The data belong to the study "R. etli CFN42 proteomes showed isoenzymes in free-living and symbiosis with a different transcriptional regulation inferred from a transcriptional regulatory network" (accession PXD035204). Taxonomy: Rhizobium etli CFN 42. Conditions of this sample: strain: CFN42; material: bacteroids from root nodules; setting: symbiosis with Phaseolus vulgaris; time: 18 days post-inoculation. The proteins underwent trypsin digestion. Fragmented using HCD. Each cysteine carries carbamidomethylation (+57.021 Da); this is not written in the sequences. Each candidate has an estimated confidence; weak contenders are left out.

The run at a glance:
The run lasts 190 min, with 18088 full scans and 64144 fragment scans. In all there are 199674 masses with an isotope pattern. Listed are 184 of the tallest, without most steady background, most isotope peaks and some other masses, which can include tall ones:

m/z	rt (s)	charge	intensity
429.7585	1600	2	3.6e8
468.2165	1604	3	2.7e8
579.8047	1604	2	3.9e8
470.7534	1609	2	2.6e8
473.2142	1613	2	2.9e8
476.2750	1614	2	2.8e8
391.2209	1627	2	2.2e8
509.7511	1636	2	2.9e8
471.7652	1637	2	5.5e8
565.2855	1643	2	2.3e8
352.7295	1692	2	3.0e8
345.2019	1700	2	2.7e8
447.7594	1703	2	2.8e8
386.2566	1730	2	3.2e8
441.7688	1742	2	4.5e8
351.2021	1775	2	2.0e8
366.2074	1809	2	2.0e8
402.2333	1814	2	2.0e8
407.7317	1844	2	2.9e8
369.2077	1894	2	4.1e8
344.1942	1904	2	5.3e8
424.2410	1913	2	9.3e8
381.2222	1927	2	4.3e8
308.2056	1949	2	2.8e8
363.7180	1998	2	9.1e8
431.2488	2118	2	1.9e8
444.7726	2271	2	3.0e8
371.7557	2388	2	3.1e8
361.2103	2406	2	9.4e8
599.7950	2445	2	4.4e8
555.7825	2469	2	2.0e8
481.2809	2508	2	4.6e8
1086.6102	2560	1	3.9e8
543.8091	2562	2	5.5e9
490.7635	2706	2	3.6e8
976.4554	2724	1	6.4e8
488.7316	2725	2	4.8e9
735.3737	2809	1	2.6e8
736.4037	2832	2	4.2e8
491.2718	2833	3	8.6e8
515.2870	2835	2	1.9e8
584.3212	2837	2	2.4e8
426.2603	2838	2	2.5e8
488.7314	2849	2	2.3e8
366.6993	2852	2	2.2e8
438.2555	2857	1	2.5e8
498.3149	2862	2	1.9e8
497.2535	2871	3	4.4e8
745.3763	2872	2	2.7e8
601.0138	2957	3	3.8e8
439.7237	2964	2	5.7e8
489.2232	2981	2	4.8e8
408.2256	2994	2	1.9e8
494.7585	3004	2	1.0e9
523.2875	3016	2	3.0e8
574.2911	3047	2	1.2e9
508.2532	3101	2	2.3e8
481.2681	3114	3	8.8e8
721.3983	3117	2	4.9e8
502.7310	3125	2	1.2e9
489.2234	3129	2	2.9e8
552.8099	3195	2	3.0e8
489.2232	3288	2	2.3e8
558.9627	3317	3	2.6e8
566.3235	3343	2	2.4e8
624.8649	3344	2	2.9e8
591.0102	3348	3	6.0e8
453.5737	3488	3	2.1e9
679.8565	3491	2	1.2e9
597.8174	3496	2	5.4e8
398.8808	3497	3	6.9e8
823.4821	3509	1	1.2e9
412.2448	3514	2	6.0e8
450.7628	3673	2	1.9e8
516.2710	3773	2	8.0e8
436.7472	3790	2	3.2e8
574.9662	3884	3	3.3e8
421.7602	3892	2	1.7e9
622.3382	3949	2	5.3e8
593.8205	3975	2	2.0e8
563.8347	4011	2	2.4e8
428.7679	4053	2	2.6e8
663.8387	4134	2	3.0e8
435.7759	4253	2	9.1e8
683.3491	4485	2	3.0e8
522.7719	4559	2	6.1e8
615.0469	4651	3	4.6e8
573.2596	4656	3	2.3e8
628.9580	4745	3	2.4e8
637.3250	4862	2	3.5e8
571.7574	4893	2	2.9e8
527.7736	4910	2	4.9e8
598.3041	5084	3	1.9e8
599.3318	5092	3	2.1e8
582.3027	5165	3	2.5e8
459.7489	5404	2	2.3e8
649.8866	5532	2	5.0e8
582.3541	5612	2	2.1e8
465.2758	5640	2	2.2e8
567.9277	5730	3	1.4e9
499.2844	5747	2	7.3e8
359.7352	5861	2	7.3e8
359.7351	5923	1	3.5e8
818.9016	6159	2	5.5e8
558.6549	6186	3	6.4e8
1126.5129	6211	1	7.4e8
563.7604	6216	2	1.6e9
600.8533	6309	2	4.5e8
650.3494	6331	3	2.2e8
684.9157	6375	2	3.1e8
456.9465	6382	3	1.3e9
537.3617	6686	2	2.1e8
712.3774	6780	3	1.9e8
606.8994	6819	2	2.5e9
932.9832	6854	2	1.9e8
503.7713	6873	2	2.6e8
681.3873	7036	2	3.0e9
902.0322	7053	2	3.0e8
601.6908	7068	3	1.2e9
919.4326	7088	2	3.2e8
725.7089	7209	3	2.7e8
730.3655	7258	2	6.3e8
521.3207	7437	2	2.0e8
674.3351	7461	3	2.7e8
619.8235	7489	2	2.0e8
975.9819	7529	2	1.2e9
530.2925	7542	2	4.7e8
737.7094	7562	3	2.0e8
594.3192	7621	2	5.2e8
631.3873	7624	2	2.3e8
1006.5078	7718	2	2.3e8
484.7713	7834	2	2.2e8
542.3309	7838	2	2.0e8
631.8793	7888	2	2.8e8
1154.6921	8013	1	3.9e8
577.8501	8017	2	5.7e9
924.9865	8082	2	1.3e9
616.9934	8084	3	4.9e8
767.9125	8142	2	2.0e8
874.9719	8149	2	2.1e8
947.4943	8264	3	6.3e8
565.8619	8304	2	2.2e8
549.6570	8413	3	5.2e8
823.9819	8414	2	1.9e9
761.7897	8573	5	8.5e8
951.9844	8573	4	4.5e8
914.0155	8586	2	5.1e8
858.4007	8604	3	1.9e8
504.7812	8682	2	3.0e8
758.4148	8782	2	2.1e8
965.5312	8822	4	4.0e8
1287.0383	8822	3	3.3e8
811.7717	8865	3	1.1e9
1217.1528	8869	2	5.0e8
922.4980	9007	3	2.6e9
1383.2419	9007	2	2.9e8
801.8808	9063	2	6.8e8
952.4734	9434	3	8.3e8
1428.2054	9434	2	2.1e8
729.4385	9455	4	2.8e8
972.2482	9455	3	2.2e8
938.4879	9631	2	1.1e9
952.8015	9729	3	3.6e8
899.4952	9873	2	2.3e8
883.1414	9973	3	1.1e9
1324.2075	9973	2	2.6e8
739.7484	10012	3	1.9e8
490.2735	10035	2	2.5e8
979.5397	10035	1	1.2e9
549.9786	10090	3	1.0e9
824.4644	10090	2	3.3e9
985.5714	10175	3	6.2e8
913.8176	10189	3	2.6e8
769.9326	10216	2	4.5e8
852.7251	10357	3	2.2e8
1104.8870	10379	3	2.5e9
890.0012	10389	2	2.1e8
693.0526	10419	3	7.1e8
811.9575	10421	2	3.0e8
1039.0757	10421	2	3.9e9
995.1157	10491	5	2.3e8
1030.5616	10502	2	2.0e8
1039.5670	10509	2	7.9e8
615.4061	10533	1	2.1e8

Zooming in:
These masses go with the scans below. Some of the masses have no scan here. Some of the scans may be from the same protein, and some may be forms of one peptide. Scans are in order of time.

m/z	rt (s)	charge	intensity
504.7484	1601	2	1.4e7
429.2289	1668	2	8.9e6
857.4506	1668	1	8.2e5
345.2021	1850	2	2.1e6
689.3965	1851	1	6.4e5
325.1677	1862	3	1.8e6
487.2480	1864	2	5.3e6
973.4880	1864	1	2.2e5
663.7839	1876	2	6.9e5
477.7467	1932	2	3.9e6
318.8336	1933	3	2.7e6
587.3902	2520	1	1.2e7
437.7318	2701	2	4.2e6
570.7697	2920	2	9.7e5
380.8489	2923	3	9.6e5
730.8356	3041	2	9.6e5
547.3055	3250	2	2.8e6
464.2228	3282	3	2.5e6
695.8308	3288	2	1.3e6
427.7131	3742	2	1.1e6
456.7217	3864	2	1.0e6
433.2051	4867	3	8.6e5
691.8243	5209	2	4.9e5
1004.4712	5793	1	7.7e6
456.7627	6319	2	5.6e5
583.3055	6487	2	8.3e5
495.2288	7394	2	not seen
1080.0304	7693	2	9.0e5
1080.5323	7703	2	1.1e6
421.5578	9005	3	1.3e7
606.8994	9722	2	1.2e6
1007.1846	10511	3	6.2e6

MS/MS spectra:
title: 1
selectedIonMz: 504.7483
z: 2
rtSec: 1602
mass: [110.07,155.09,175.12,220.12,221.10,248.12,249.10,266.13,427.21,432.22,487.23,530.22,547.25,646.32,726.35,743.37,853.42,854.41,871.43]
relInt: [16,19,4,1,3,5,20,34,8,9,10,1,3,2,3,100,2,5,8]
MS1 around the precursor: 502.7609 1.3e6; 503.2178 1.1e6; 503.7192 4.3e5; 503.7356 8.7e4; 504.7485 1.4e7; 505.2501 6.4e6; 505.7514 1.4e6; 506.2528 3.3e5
Possible sequences:
1. HQPVDQER	0.99
Explained peaks: 743.37 -> y(6) | 266.13 -> b(2) | 249.10 -> b(2)-NH3 | 110.07 -> H immonium | 432.22 -> y(3) | 427.21 -> y(7)-H2O^2+ | 871.43 -> y(7) | 248.12 -> b(2)-H2O | 854.41 -> y(7)-NH3 | 175.12 -> y(1) | 547.25 -> y(4) | 726.35 -> y(6)-NH3 | 646.32 -> y(5) | 853.42 -> y(7)-H2O | 530.22 -> y(4)-NH3

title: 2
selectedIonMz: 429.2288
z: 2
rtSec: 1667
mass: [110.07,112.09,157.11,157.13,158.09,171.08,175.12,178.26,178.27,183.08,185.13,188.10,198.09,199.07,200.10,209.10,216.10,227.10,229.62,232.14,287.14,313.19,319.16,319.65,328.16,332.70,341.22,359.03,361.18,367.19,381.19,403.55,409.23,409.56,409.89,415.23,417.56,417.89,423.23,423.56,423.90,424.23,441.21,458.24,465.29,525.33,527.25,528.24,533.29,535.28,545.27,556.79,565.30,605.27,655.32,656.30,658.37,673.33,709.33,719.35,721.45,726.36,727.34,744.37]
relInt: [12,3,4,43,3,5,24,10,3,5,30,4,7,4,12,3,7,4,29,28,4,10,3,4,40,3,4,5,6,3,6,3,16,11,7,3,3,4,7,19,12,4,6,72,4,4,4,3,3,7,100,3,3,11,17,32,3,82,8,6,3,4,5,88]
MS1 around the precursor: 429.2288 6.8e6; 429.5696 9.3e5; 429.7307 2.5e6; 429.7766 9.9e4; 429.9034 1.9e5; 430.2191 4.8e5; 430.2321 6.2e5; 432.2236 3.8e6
Possible sequences:
1. IAQSPEGR	0.99
Explained peaks: 545.27 -> y(5) | 744.37 -> y(7) | 673.33 -> y(6) | 458.24 -> y(4) | 157.13 -> a(2) | 328.16 -> y(6)-H2O^2+ | 656.30 -> y(6)-NH3 | 185.13 -> b(2) | 229.62 -> y(4)^2+ | 232.14 -> y(2) | 175.12 -> y(1) | 655.32 -> y(6)-H2O | 200.10 -> internal AQ | 313.19 -> b(3) | 216.10 -> internal QS | 198.09 -> internal QS-H2O | 441.21 -> y(4)-NH3 | 361.18 -> y(3) | 727.34 -> y(7)-NH3 | 157.11 -> y(1)-H2O | 726.36 -> y(7)-H2O | 188.10 -> internal QS-CO | 287.14 -> internal AQS | 227.10 -> internal PE | 527.25 -> y(5)-H2O | 112.09 -> R-NH3 immonium | 158.09 -> y(1)-NH3 | 528.24 -> y(5)-NH3

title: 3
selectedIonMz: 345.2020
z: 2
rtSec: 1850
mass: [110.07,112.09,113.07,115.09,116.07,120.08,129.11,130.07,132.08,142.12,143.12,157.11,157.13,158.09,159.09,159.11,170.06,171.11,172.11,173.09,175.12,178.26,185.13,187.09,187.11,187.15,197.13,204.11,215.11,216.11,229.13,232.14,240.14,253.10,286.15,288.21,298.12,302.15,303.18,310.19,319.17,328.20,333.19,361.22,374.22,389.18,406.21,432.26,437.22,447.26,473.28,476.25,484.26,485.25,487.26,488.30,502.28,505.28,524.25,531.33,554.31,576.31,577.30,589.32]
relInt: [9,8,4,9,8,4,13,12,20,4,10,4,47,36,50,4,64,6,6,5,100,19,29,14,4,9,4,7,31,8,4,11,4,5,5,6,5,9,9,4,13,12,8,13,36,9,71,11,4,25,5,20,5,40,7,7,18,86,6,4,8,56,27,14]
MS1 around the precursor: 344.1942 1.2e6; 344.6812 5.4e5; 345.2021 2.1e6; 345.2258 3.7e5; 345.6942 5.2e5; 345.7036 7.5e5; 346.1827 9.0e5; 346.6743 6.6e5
Possible sequences:
1. LAVSSGR	0.99
Explained peaks: 175.12 -> y(1) | 505.28 -> y(5) | 406.21 -> y(4) | 576.31 -> y(6) | 157.13 -> a(2) | 158.09 -> y(1)-NH3 | 215.11 -> y(2)-NH3 | 185.13 -> b(2) | 319.17 -> y(3) | 232.14 -> y(2) | 143.12 -> internal AV-CO | 302.15 -> y(3)-NH3 | 389.18 -> y(4)-NH3 | 112.09 -> R-NH3 immonium | 487.26 -> y(5)-H2O | 171.11 -> internal AV | 187.11 -> internal VS | 159.11 -> internal VS-CO | 157.11 -> y(1)-H2O

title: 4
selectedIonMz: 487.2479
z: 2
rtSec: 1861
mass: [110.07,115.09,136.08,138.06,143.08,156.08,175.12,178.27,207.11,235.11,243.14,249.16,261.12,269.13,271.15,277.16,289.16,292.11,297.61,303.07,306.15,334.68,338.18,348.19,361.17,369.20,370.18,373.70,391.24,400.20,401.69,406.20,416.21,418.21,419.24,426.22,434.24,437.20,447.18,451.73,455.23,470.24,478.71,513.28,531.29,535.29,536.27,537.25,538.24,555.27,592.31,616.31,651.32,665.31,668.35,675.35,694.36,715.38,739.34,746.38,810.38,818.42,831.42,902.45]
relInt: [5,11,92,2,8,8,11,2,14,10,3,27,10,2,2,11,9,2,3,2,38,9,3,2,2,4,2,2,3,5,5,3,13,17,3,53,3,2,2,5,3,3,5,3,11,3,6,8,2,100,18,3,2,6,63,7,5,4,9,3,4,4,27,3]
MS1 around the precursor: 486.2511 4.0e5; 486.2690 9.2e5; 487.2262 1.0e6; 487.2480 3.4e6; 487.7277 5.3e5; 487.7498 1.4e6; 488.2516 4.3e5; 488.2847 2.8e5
Possible sequences:
1. AAYLEGGRH	0.99
Explained peaks: 555.27 -> y(5) | 136.08 -> Y immonium | 668.35 -> y(6) | 426.22 -> y(4) | 306.15 -> b(3) | 249.16 -> internal YL-CO | 831.42 -> y(7) | 416.21 -> y(7)^2+ | 277.16 -> internal YL | 115.09 -> a(2) | 334.68 -> y(6)^2+ | 143.08 -> b(2) | 537.25 -> y(5)-H2O | 156.08 -> y(1) | 400.20 -> internal EGGR | 451.73 -> y(8)^2+ | 110.07 -> H immonium | 369.20 -> y(3) | 818.42 -> b(8) | 243.14 -> internal LE | 902.45 -> y(8) | 406.20 -> internal YLE | 271.15 -> internal GGR | 348.19 -> internal AYL | 538.24 -> y(5)-NH3 | 269.13 -> y(5)-H2O^2+ | 651.32 -> y(6)-NH3
Apparently also in the isolation window: YAM(ox)GTSTAR [z=2] - 175.12 -> y(1) | 235.11 -> b(2) | 434.24 -> y(4) | 535.29 -> y(5) | 592.31 -> y(6) | 739.34 -> y(7) | 810.38 -> y(8)

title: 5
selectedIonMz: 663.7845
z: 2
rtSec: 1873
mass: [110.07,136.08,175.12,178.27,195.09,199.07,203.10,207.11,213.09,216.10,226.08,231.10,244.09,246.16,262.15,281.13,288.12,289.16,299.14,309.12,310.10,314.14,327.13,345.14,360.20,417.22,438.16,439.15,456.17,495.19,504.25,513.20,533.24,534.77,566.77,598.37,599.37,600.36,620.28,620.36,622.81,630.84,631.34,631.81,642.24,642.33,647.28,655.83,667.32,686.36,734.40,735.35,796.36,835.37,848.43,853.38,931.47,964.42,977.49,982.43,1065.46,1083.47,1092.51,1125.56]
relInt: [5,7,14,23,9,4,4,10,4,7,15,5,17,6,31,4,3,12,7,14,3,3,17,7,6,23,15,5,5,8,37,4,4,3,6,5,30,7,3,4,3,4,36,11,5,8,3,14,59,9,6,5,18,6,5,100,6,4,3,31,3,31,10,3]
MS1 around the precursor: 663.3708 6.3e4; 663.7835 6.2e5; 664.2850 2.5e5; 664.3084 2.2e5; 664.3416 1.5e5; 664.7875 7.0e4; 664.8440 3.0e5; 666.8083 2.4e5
Possible sequences:
1. ENTEGEYSGAGGR	0.99
Explained peaks: 853.38 -> y(9) | 667.32 -> y(7) | 504.25 -> y(6) | 1083.47 -> y(11) | 982.43 -> y(10) | 417.22 -> y(5) | 796.36 -> y(8) | 244.09 -> b(2) | 327.13 -> b(3)-H2O | 226.08 -> b(2)-H2O | 175.12 -> y(1) | 289.16 -> y(3) | 216.10 -> a(2) | 345.14 -> b(3) | 136.08 -> Y immonium | 360.20 -> y(4) | 835.37 -> y(9)-H2O | 231.10 -> internal TE | 456.17 -> b(4)-H2O | 642.24 -> b(6)-H2O | 964.42 -> y(10)-H2O | 213.09 -> internal TE-H2O | 203.10 -> internal TE-CO | 533.24 -> y(11)-H2O^2+ | 513.20 -> b(5)-H2O | 1065.46 -> y(11)-H2O | 288.12 -> internal TEG

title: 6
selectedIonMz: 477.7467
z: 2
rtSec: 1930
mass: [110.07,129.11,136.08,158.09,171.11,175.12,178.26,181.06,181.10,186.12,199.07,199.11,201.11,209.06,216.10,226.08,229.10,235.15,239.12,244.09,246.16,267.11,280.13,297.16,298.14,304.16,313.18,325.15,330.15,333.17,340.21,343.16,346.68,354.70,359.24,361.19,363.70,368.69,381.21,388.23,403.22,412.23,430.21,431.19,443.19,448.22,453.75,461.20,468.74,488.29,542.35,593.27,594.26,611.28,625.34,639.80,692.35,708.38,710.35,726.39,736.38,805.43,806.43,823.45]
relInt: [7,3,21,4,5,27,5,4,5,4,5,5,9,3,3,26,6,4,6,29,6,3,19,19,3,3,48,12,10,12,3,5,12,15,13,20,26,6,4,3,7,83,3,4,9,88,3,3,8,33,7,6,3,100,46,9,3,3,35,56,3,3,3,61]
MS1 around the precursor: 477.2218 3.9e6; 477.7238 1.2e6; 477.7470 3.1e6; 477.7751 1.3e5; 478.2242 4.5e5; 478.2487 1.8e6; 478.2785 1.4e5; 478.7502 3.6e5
Possible sequences:
1. MPTHEIAR	0.99
Explained peaks: 412.23 -> y(7)^2+ | 823.45 -> y(7) | 726.39 -> y(6) | 313.18 -> y(5)^2+ | 625.34 -> y(5) | 488.29 -> y(4) | 175.12 -> y(1) | 363.70 -> y(6)^2+ | 354.70 -> y(6)-H2O^2+ | 359.24 -> y(3) | 330.15 -> b(3) | 201.11 -> a(2) | 468.74 -> precursor-H2O^2+ | 403.22 -> y(7)-H2O^2+ | 110.07 -> H immonium | 239.12 -> internal TH | 246.16 -> y(2) | 229.10 -> b(2) | 199.11 -> internal PT | 181.10 -> internal PT-H2O | 171.11 -> internal PT-CO | 158.09 -> y(1)-NH3 | 267.11 -> internal HE | 708.38 -> y(6)-H2O | 806.43 -> y(7)-H2O iso1 | 805.43 -> y(7)-H2O
Apparently also in the isolation window: ENVYSGER [z=2] - 244.09 -> b(2) | 304.16 -> y(2) | 343.16 -> b(3) | 361.19 -> y(3) | 448.22 -> y(4) | 611.28 -> y(5) | 710.35 -> y(6)

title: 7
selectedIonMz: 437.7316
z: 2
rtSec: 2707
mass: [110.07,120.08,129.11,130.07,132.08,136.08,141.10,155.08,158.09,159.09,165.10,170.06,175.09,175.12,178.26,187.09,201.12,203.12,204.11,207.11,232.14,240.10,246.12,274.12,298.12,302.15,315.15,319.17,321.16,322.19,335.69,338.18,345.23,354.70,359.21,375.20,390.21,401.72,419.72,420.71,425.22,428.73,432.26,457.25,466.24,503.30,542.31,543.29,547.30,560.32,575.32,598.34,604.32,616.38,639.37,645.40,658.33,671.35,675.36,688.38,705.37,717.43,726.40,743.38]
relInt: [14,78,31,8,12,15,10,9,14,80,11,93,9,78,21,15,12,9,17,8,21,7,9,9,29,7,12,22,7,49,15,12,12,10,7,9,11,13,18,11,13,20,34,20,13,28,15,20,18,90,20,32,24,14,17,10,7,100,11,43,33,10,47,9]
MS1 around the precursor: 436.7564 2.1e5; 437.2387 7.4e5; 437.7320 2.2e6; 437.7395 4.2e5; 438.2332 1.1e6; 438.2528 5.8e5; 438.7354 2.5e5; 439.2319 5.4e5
Possible sequences:
1. WQQLSGR	0.99
Explained peaks: 671.35 -> y(6)-NH3 | 560.32 -> y(5) | 159.09 -> W immonium | 175.12 -> y(1) | 688.38 -> y(6) | 432.26 -> y(4) | 298.12 -> b(2)-NH3 | 319.17 -> y(3) | 232.14 -> y(2) | 428.73 -> precursor-H2O^2+ | 543.29 -> y(5)-NH3 | 335.69 -> y(6)-H2O^2+ | 542.31 -> y(5)-H2O | 158.09 -> y(1)-NH3 | 315.15 -> b(2) | 201.12 -> internal LS | 302.15 -> y(3)-NH3

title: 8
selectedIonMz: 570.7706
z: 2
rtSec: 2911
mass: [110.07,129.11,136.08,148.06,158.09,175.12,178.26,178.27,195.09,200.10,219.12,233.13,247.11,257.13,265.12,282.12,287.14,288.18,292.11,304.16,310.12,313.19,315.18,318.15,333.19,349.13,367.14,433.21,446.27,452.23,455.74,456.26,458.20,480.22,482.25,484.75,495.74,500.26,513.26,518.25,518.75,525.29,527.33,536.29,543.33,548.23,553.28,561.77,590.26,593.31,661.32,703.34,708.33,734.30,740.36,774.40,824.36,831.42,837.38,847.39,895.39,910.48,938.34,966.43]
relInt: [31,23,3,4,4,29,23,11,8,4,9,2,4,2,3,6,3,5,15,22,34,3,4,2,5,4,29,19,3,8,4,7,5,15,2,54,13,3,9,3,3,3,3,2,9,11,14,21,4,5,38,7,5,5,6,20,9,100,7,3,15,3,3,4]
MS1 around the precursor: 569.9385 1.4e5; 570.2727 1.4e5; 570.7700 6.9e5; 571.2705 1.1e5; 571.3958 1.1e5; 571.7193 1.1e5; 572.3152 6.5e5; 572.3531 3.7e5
Possible sequences:
1. DGHGILDEER	0.99
Explained peaks: 831.42 -> y(7) | 484.75 -> y(8)^2+ | 661.32 -> y(5) | 310.12 -> b(3) | 110.07 -> H immonium | 175.12 -> y(1) | 367.14 -> b(4) | 304.16 -> y(2) | 561.77 -> precursor-H2O^2+ | 774.40 -> y(6) | 433.21 -> y(3) | 292.11 -> b(3)-H2O | 480.22 -> b(5) | 548.23 -> y(4) | 513.26 -> y(9)^2+ | 452.23 -> a(5) | 195.09 -> internal GH | 837.38 -> b(8) | 282.12 -> a(3) | 593.31 -> b(6) | 966.43 -> b(9) | 349.13 -> b(4)-H2O | 158.09 -> y(1)-NH3 | 287.14 -> y(2)-NH3

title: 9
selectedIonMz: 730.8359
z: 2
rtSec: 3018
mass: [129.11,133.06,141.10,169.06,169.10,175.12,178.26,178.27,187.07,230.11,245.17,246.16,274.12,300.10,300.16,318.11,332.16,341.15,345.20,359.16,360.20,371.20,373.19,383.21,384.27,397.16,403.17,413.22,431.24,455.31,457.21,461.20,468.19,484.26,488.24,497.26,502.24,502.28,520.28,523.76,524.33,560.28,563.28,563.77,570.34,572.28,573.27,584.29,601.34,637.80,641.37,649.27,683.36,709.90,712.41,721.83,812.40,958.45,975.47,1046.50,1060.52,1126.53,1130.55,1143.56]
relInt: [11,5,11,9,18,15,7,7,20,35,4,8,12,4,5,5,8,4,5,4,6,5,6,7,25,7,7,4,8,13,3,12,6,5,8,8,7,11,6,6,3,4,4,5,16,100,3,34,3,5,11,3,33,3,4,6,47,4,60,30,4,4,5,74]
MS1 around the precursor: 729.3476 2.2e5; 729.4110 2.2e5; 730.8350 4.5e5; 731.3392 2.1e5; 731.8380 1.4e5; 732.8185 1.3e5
Possible sequences:
1. EGMPAYEVSNHAR	0.99
Explained peaks: 572.28 -> y(10)^2+ | 1143.56 -> y(10) | 975.47 -> y(8) | 812.40 -> y(7) | 584.29 -> y(5) | 683.36 -> y(6) | 1046.50 -> y(9) | 187.07 -> b(2) | 169.10 -> internal PA | 175.12 -> y(1) | 461.20 -> internal PAYE | 141.10 -> internal PA-CO | 169.06 -> b(2)-H2O | 332.16 -> internal PAY | 246.16 -> y(2) | 488.24 -> y(8)^2+ | 497.26 -> y(4) | 397.16 -> b(4)-H2O | 523.76 -> y(9)^2+ | 468.19 -> b(5)-H2O | 721.83 -> precursor-H2O^2+ | 318.11 -> b(3) | 563.77 -> y(10)-NH3^2+ | 637.80 -> y(11)^2+ | 300.10 -> b(3)-H2O | 560.28 -> internal PAYEV | 958.45 -> y(8)-NH3 | 1126.53 -> y(10)-NH3 | 563.28 -> y(10)-H2O^2+ | 649.27 -> b(6)

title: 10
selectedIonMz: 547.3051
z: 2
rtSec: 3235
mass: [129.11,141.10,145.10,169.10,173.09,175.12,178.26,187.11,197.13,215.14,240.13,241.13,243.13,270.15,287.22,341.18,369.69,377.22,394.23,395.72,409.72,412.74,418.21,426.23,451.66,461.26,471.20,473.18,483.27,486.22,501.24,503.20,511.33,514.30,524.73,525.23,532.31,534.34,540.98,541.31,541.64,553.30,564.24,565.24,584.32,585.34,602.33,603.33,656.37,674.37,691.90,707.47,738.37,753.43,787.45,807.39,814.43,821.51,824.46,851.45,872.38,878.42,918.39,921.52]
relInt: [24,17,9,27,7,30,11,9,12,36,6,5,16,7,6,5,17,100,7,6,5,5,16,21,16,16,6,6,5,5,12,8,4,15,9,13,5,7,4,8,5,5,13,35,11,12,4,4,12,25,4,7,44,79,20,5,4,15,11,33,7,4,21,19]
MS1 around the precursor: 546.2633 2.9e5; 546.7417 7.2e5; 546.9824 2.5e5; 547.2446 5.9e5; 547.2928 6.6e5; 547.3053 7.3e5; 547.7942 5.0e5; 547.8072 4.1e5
Possible sequences:
1. TAPAPAAPIER	0.99
Explained peaks: 377.22 -> y(7)^2+ | 753.43 -> y(7) | 175.12 -> y(1) | 921.52 -> y(9) | 461.26 -> y(9)^2+ | 514.30 -> y(4) | 585.34 -> y(5) | 656.37 -> y(6) | 824.46 -> y(8) | 145.10 -> a(2) | 173.09 -> b(2) | 270.15 -> b(3) | 240.13 -> internal APA | 341.18 -> b(4) | 412.74 -> y(8)^2+

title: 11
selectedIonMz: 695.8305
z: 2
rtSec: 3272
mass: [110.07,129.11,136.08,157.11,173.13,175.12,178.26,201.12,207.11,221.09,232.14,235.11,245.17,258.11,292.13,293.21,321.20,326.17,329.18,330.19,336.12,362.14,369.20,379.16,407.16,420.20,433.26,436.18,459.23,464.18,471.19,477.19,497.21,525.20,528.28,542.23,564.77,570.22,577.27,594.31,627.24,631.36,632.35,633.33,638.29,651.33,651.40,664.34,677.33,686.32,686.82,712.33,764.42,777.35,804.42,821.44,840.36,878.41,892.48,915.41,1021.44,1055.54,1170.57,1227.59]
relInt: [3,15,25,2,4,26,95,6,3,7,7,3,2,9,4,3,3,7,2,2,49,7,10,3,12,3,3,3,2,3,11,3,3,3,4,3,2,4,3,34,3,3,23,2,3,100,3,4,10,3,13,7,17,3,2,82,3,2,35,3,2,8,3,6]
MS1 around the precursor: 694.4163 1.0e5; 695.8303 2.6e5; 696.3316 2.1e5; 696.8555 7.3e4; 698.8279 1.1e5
Possible sequences:
1. YGDYAGIGPGAHGR	0.99
Explained peaks: 651.33 -> y(7) | 821.44 -> y(9) | 336.12 -> b(3) | 892.48 -> y(10) | 594.31 -> y(6) | 175.12 -> y(1) | 136.08 -> Y immonium | 764.42 -> y(8) | 686.82 -> precursor-H2O^2+ | 407.16 -> internal GDYA | 369.20 -> y(3) | 1055.54 -> y(11) | 326.17 -> y(7)^2+ | 221.09 -> b(2) | 232.14 -> y(2) | 1227.59 -> y(13) | 570.22 -> b(5) | 292.13 -> internal YAG | 528.28 -> y(11)^2+ | 542.23 -> a(5) | 1170.57 -> y(12) | 207.11 -> internal YA-CO | 420.20 -> internal PGAHG | 110.07 -> H immonium | 235.11 -> internal YA | 627.24 -> b(6) | 157.11 -> y(1)-H2O | 804.42 -> y(9)-NH3

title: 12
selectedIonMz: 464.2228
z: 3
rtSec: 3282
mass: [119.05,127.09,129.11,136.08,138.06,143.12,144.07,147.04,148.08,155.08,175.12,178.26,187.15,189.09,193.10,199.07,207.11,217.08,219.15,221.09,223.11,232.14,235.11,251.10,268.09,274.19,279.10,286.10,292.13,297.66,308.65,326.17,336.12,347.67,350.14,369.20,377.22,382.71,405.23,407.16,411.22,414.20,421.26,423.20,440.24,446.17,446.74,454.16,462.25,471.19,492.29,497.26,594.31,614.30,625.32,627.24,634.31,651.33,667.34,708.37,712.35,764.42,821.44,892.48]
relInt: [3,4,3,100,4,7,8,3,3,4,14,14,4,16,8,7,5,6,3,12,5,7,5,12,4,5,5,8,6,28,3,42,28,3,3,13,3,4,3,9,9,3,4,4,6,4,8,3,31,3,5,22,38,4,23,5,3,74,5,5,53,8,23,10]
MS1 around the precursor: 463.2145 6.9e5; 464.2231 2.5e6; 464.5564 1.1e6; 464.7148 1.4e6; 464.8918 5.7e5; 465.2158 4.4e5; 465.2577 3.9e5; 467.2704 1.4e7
The same neutral mass as scan 11, in a different charge state and at about the same time. Recurring here: scan 11's y(2), y(3), y(6), y(7), y(7)^2+, y(8), y(9) and y(10).
Possible sequences:
1. YGDYAGIGPGAHGR	0.99
Explained peaks: 136.08 -> Y immonium | 651.33 -> y(7) | 326.17 -> y(7)^2+ | 594.31 -> y(6) | 297.66 -> y(6)^2+ | 336.12 -> b(3) | 821.44 -> y(9) | 497.26 -> y(5) | 175.12 -> y(1) | 369.20 -> y(3) | 221.09 -> b(2) | 251.10 -> internal DY-CO | 892.48 -> y(10) | 411.22 -> y(9)^2+ | 407.16 -> internal GDYA | 193.10 -> a(2) | 446.74 -> y(10)^2+ | 764.42 -> y(8) | 232.14 -> y(2) | 440.24 -> y(4) | 292.13 -> internal YAG | 279.10 -> internal DY | 235.11 -> internal YA | 207.11 -> internal YA-CO | 627.24 -> b(6) | 127.09 -> internal GP-CO | 614.30 -> y(13)^2+ | 155.08 -> internal GP | 382.71 -> y(8)^2+ | 350.14 -> internal DYA | 634.31 -> y(7)-NH3

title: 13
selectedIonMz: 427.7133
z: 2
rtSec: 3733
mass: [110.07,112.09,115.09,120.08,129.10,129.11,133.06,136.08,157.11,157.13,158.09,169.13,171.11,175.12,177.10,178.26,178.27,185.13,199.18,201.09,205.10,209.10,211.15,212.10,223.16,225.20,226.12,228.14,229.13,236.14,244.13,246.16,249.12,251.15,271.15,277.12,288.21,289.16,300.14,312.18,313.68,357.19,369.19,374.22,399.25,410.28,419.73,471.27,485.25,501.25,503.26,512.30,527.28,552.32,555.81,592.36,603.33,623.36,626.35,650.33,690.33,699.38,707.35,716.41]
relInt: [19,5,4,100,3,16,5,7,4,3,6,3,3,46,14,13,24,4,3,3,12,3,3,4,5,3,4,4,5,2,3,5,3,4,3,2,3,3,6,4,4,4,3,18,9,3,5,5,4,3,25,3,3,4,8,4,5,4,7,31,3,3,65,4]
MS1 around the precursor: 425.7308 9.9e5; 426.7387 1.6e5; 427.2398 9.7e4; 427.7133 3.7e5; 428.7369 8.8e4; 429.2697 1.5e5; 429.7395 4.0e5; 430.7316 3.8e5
Possible sequences:
1. FGFEQAR	0.99
Explained peaks: 120.08 -> F immonium | 707.35 -> y(6) | 175.12 -> y(1) | 650.33 -> y(5) | 503.26 -> y(4) | 374.22 -> y(3) | 177.10 -> a(2) | 205.10 -> b(2) | 158.09 -> y(1)-NH3 | 246.16 -> y(2) | 112.09 -> R-NH3 immonium | 229.13 -> y(2)-NH3 | 157.11 -> y(1)-H2O | 485.25 -> y(4)-H2O | 357.19 -> y(3)-NH3 | 249.12 -> internal FE-CO | 690.33 -> y(6)-NH3 | 277.12 -> internal FE

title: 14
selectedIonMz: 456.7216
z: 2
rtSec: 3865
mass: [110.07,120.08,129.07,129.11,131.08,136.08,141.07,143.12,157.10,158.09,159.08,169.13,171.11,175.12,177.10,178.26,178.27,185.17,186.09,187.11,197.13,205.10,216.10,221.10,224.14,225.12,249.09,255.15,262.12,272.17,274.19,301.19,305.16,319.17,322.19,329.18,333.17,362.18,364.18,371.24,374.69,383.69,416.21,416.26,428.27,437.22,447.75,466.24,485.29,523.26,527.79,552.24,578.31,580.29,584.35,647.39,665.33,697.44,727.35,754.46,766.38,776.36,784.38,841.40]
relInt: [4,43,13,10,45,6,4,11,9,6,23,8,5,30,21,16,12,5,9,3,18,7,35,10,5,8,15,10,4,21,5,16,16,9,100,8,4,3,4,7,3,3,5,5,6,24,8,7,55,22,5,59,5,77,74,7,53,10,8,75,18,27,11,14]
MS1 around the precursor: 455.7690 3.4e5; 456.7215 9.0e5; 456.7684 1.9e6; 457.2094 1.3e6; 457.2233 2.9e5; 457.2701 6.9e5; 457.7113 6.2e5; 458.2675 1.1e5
Possible sequences:
1. AGGFGGFGSR	0.99
Explained peaks: 580.29 -> y(6) | 120.08 -> F immonium | 175.12 -> y(1) | 523.26 -> y(5) | 841.40 -> y(9) | 129.07 -> b(2) | 784.38 -> y(8) | 319.17 -> y(3) | 186.09 -> b(3) | 727.35 -> y(7) | 466.24 -> y(4) | 158.09 -> a(3) | 364.18 -> y(7)^2+ | 262.12 -> internal GGF | 383.69 -> y(8)-H2O^2+

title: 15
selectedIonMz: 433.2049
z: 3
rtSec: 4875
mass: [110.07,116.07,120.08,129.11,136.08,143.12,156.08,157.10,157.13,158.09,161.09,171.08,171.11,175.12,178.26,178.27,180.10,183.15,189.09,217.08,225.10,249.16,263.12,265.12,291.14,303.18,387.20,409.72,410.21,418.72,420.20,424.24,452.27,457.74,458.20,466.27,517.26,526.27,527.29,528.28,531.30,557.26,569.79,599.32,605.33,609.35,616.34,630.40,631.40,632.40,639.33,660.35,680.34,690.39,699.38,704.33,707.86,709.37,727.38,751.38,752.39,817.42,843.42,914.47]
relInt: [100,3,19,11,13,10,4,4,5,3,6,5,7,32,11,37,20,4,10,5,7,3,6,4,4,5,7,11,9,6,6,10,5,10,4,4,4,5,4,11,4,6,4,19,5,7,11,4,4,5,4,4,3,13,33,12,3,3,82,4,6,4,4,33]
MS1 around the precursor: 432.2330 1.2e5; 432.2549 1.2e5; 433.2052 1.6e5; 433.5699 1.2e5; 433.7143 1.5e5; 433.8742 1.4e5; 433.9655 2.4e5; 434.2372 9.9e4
Possible sequences: unknown
Some peaks fit a peptide that may have been co-isolated: TSEYLSHPIFHMNR [z=4] - 175.12 -> y(1) | 189.09 -> b(2) | 420.20 -> y(3) | 557.26 -> y(4) | 704.33 -> y(5) | 817.42 -> y(6) | 914.47 -> y(7)

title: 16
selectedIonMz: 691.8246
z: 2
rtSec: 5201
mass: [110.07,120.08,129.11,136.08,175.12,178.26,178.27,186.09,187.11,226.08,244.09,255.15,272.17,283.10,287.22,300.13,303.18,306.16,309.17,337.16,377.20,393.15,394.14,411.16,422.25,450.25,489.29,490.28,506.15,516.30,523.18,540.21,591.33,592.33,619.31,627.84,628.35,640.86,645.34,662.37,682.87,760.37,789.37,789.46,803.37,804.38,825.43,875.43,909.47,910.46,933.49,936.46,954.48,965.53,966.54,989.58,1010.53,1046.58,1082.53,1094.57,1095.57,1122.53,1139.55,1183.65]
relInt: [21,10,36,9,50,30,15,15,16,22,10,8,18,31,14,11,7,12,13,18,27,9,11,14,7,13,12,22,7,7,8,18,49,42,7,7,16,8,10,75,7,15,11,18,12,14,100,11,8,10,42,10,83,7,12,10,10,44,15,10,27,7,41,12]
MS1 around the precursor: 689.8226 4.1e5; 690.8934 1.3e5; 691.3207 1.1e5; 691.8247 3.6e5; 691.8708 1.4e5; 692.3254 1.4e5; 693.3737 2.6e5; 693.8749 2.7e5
Possible sequences:
1. ENGQEYATLAMR	0.99
Explained peaks: 825.43 -> y(7) | 954.48 -> y(8) | 662.37 -> y(6) | 175.12 -> y(1) | 591.33 -> y(5) | 1139.55 -> y(10) | 283.10 -> b(3)-H2O | 377.20 -> y(3) | 490.28 -> y(4) | 226.08 -> b(2)-H2O | 540.21 -> b(5)-H2O | 186.09 -> internal GQ | 1082.53 -> y(9) | 411.16 -> b(4)-H2O | 306.16 -> y(2) | 300.13 -> internal NGQ | 645.34 -> y(6)-NH3 | 244.09 -> b(2) | 936.46 -> y(8)-H2O | 136.08 -> Y immonium | 1122.53 -> y(10)-NH3

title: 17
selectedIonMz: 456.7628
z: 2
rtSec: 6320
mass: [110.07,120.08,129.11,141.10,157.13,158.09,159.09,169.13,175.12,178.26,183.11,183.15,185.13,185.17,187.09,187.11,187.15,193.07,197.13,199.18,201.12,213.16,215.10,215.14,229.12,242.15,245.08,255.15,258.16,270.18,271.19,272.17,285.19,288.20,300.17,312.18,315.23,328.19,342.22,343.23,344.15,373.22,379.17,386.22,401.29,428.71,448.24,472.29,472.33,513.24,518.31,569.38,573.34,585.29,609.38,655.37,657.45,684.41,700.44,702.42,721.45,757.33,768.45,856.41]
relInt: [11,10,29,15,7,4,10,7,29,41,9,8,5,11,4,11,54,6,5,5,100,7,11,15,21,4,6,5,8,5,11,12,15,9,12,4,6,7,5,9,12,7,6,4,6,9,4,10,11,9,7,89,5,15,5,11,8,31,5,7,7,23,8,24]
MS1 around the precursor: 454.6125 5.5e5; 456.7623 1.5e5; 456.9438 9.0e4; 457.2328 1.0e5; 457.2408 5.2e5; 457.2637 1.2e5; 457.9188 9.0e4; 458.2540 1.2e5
Possible sequences:
1. DIDPALLR	0.99
Explained peaks: 201.12 -> a(2) | 569.38 -> y(5) | 684.41 -> y(6) | 175.12 -> y(1) | 229.12 -> b(2) | 285.19 -> y(5)^2+ | 344.15 -> b(3) | 472.33 -> y(4) | 288.20 -> y(2) | 401.29 -> y(3) | 158.09 -> y(1)-NH3

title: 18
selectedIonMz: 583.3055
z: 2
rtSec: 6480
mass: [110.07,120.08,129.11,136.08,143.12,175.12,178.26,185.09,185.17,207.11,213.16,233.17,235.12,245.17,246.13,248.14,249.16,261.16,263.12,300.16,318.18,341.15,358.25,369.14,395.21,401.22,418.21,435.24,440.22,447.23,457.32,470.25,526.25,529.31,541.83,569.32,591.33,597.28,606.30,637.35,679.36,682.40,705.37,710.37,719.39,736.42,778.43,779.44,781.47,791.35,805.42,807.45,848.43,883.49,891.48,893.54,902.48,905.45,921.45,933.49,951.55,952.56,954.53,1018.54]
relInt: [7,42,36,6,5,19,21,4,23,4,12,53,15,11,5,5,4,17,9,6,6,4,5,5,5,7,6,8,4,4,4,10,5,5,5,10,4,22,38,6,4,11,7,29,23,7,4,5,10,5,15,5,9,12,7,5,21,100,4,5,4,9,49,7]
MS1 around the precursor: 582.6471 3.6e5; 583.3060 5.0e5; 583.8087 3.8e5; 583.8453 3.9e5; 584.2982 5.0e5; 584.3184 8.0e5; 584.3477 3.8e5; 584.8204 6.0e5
Possible sequences:
1. FLGELGNPYR	0.99
Explained peaks: 905.45 -> y(8) | 233.17 -> a(2) | 120.08 -> F immonium | 606.30 -> y(5) | 719.39 -> y(6) | 175.12 -> y(1) | 261.16 -> b(2) | 848.43 -> y(7) | 435.24 -> y(3) | 1018.54 -> y(9) | 418.21 -> y(3)-NH3 | 318.18 -> b(3) | 136.08 -> Y immonium | 300.16 -> internal LGE | 447.23 -> b(4)

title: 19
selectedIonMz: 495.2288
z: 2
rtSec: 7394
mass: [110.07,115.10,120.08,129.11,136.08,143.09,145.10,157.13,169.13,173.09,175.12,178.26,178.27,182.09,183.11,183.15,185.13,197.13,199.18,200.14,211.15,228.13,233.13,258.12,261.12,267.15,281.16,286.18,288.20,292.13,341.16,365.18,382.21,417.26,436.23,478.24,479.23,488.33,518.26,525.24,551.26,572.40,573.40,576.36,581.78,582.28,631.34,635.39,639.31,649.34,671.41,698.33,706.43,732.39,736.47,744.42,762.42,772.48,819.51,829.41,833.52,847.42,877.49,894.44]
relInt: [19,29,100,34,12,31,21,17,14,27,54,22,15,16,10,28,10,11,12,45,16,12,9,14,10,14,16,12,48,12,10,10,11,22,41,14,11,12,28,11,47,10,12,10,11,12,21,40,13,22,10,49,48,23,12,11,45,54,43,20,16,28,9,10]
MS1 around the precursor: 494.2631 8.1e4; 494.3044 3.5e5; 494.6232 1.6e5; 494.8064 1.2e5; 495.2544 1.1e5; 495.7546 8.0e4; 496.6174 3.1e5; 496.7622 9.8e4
Possible sequences:
1. SGFFN(deam)GFGR	0.99
Explained peaks: 120.08 -> F immonium | 175.12 -> y(1) | 698.33 -> y(6) | 551.26 -> y(5) | 436.23 -> y(4) | 292.13 -> b(3) | 341.16 -> y(6)-NH3^2+

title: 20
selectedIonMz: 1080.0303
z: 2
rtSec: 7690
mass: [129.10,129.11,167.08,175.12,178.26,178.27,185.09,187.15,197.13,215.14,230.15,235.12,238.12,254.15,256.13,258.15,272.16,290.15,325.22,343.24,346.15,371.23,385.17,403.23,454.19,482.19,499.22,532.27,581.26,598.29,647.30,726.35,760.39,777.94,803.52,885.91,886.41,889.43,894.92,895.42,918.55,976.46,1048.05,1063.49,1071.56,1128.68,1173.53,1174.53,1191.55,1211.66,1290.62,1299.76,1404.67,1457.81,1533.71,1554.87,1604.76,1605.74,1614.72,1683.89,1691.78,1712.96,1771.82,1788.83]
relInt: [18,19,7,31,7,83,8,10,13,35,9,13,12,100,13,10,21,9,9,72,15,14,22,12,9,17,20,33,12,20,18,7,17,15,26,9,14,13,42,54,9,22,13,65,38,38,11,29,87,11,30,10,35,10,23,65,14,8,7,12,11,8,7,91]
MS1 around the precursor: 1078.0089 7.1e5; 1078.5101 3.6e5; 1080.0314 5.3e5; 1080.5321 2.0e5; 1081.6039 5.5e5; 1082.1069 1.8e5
Possible sequences:
1. LTGVPSAENVQSSELDELDR	0.99
Explained peaks: 254.15 -> b(3)-H2O | 1788.83 -> y(16) | 1191.55 -> y(10) | 343.24 -> a(4) | 1063.49 -> y(9) | 895.42 -> y(16)^2+ iso1 | 894.92 -> y(16)^2+ | 1404.67 -> y(12) | 215.14 -> b(2) | 532.27 -> y(4) | 175.12 -> y(1) | 1290.62 -> y(11) | 1174.53 -> y(10)-NH3 | 1533.71 -> y(13) | 976.46 -> y(8) | 385.17 -> internal PSAE | 272.16 -> b(3) | 598.29 -> internal PSAENV | 499.22 -> internal PSAEN | 647.30 -> y(5) | 760.39 -> y(6) | 886.41 -> y(16)-NH3^2+ | 371.23 -> b(4) | 1604.76 -> y(14) | 889.43 -> y(7) | 197.13 -> b(2)-H2O | 256.13 -> internal PSA | 238.12 -> internal PSA-H2O | 403.23 -> y(3) | 1691.78 -> y(15) | 258.15 -> internal TGV | 187.15 -> a(2) | 885.91 -> y(16)-H2O^2+ | 290.15 -> y(2) | 185.09 -> internal PS | 167.08 -> internal PS-H2O

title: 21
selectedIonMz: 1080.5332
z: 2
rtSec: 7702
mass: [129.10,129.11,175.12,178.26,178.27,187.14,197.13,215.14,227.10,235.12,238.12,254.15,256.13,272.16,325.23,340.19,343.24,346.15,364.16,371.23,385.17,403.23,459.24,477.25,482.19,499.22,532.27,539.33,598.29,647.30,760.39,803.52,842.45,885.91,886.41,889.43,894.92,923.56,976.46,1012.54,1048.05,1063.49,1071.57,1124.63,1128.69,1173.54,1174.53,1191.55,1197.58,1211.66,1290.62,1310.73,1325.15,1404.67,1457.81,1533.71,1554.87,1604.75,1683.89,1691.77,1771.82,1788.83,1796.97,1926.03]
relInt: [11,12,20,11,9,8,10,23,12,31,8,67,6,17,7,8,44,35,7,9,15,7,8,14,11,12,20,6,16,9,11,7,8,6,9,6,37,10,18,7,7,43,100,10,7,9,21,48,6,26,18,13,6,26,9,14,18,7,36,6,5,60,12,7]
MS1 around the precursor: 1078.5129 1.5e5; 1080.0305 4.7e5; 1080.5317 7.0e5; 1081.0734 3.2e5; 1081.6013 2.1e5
Possible sequences:
1. LTGVPSAENVQSSELDELDR via the M+1 peak	0.99
Explained peaks: 254.15 -> b(3)-H2O | 1788.83 -> y(16) | 1191.55 -> y(10) | 343.24 -> a(4) | 1063.49 -> y(9) | 894.92 -> y(16)^2+ | 1404.67 -> y(12) | 215.14 -> b(2) | 1174.53 -> y(10)-NH3 | 175.12 -> y(1) | 532.27 -> y(4) | 1290.62 -> y(11) | 976.46 -> y(8) | 272.16 -> b(3) | 598.29 -> internal PSAENV | 385.17 -> internal PSAE | 1533.71 -> y(13) | 499.22 -> internal PSAEN | 760.39 -> y(6) | 197.13 -> b(2)-H2O | 1173.54 -> y(10)-H2O | 886.41 -> y(16)-NH3^2+ | 371.23 -> b(4) | 647.30 -> y(5) | 238.12 -> internal PSA-H2O | 187.14 -> a(2) | 403.23 -> y(3) | 1604.75 -> y(14) | 885.91 -> y(16)-H2O^2+ | 256.13 -> internal PSA | 1691.77 -> y(15) | 889.43 -> y(7) | 1771.82 -> y(16)-NH3

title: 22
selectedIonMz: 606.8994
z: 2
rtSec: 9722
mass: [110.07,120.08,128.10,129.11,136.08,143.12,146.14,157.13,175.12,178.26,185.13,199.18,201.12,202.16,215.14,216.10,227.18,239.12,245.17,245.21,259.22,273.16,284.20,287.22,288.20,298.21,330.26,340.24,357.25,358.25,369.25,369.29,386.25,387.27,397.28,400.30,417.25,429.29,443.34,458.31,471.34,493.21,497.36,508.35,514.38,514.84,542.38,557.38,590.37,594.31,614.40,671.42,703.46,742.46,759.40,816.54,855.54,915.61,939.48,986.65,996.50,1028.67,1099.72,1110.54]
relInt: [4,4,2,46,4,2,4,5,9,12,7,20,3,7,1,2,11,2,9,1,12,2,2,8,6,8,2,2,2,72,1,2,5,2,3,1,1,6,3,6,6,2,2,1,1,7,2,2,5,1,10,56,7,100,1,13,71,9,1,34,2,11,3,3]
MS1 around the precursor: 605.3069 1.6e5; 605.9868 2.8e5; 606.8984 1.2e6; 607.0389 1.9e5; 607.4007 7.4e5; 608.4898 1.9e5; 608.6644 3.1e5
Possible sequences: unassigned

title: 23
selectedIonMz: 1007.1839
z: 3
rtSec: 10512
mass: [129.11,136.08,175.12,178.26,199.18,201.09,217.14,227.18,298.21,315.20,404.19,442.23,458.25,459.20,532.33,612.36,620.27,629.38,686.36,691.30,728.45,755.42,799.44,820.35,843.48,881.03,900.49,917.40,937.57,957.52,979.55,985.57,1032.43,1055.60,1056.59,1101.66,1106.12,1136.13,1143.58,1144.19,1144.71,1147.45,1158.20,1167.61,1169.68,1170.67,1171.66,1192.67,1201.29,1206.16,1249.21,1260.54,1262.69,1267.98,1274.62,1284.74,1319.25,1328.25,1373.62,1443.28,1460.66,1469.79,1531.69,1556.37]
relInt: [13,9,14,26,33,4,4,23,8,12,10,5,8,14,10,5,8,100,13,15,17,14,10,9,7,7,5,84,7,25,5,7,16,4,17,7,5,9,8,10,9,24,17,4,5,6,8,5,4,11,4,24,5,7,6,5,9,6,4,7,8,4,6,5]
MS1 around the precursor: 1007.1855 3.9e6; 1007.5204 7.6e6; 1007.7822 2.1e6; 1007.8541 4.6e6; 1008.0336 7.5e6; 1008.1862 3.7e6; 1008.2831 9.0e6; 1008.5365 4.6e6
Possible sequences: none found

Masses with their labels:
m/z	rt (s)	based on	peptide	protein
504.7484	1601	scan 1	HQPVDQER	hemNch
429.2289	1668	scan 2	IAQSPEGR	braG
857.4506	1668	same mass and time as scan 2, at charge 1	IAQSPEGR	braG
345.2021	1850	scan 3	LAVSSGR	Hypothetical conserved protein (Q2K5I4)
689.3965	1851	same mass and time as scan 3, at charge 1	LAVSSGR	Hypothetical conserved protein (Q2K5I4)
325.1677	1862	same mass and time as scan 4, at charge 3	AAYLEGGRH	braG
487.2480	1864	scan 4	AAYLEGGRH	braG
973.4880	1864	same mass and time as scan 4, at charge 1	AAYLEGGRH	braG
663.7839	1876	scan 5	ENTEGEYSGAGGR	D-malate dehydrogenase [decarboxylating] (Q2JYV7)
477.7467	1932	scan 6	MPTHEIAR	braG
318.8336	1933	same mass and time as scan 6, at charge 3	MPTHEIAR	braG
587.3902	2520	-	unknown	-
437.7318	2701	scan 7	WQQLSGR	hemNch
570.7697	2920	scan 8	DGHGILDEER	hemNch
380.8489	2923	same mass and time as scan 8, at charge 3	DGHGILDEER	hemNch
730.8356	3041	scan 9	EGMPAYEVSNHAR	hemNch
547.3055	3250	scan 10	TAPAPAAPIER	Hypothetical conserved protein (Q2K269)
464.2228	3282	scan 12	YGDYAGIGPGAHGR	hemNch
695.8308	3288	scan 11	YGDYAGIGPGAHGR	hemNch
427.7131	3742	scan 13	FGFEQAR	D-malate dehydrogenase [decarboxylating] (Q2JYV7)
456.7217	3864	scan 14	AGGFGGFGSR	Hypothetical conserved protein (Q2K269)
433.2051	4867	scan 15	unknown	-
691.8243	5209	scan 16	ENGQEYATLAMR	Hypothetical conserved protein (Q2K269)
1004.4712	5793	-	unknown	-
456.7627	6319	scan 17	DIDPALLR	cobG
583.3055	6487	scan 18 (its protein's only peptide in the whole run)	FLGELGNPYR	cycY (rests on one peptide)
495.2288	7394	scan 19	SGFFN(deam)GFGR	Hypothetical conserved protein (Q2K269)
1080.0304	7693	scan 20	LTGVPSAENVQSSELDELDR	Hypothetical conserved protein (Q2K5I4)
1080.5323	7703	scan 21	LTGVPSAENVQSSELDELDR via the M+1 peak	Hypothetical conserved protein (Q2K5I4)
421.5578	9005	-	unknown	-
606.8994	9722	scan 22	unknown	-
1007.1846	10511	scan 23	unknown	-

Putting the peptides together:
- Scans 1, 7, 8, 9, 11 and 12: 5 peptides of Heme chaperone HemW (hemNch, Q2KDA4). These scans cover residues 48-55, 251-263, 277-290, 316-325 and 351-357 of its 400 residues.
- Scans 2, 4 and 6: 3 peptides of Amino acid ABC transporter, ATP-binding protein (braG, Q2K500). These scans cover residues 78-85, 88-95 and 239-247 of its 247 residues.
- Scans 3, 20 and 21: 2 peptides of Hypothetical conserved protein (RHE_CH03136, Q2K5I4). These scans cover residues 209-215 and 305-324 of its 343 residues.
- Scans 5 and 13: 2 peptides of D-malate dehydrogenase [decarboxylating] (RHE_PF00339, Q2JYV7). These scans cover residues 129-141 and 168-174 of its 347 residues.
- Scans 10, 14, 16 and 19: 4 peptides of Hypothetical conserved protein (RHE_PB00141, Q2K269). These scans cover residues 34-43, 56-66, 90-98 and 273-284 of its 337 residues.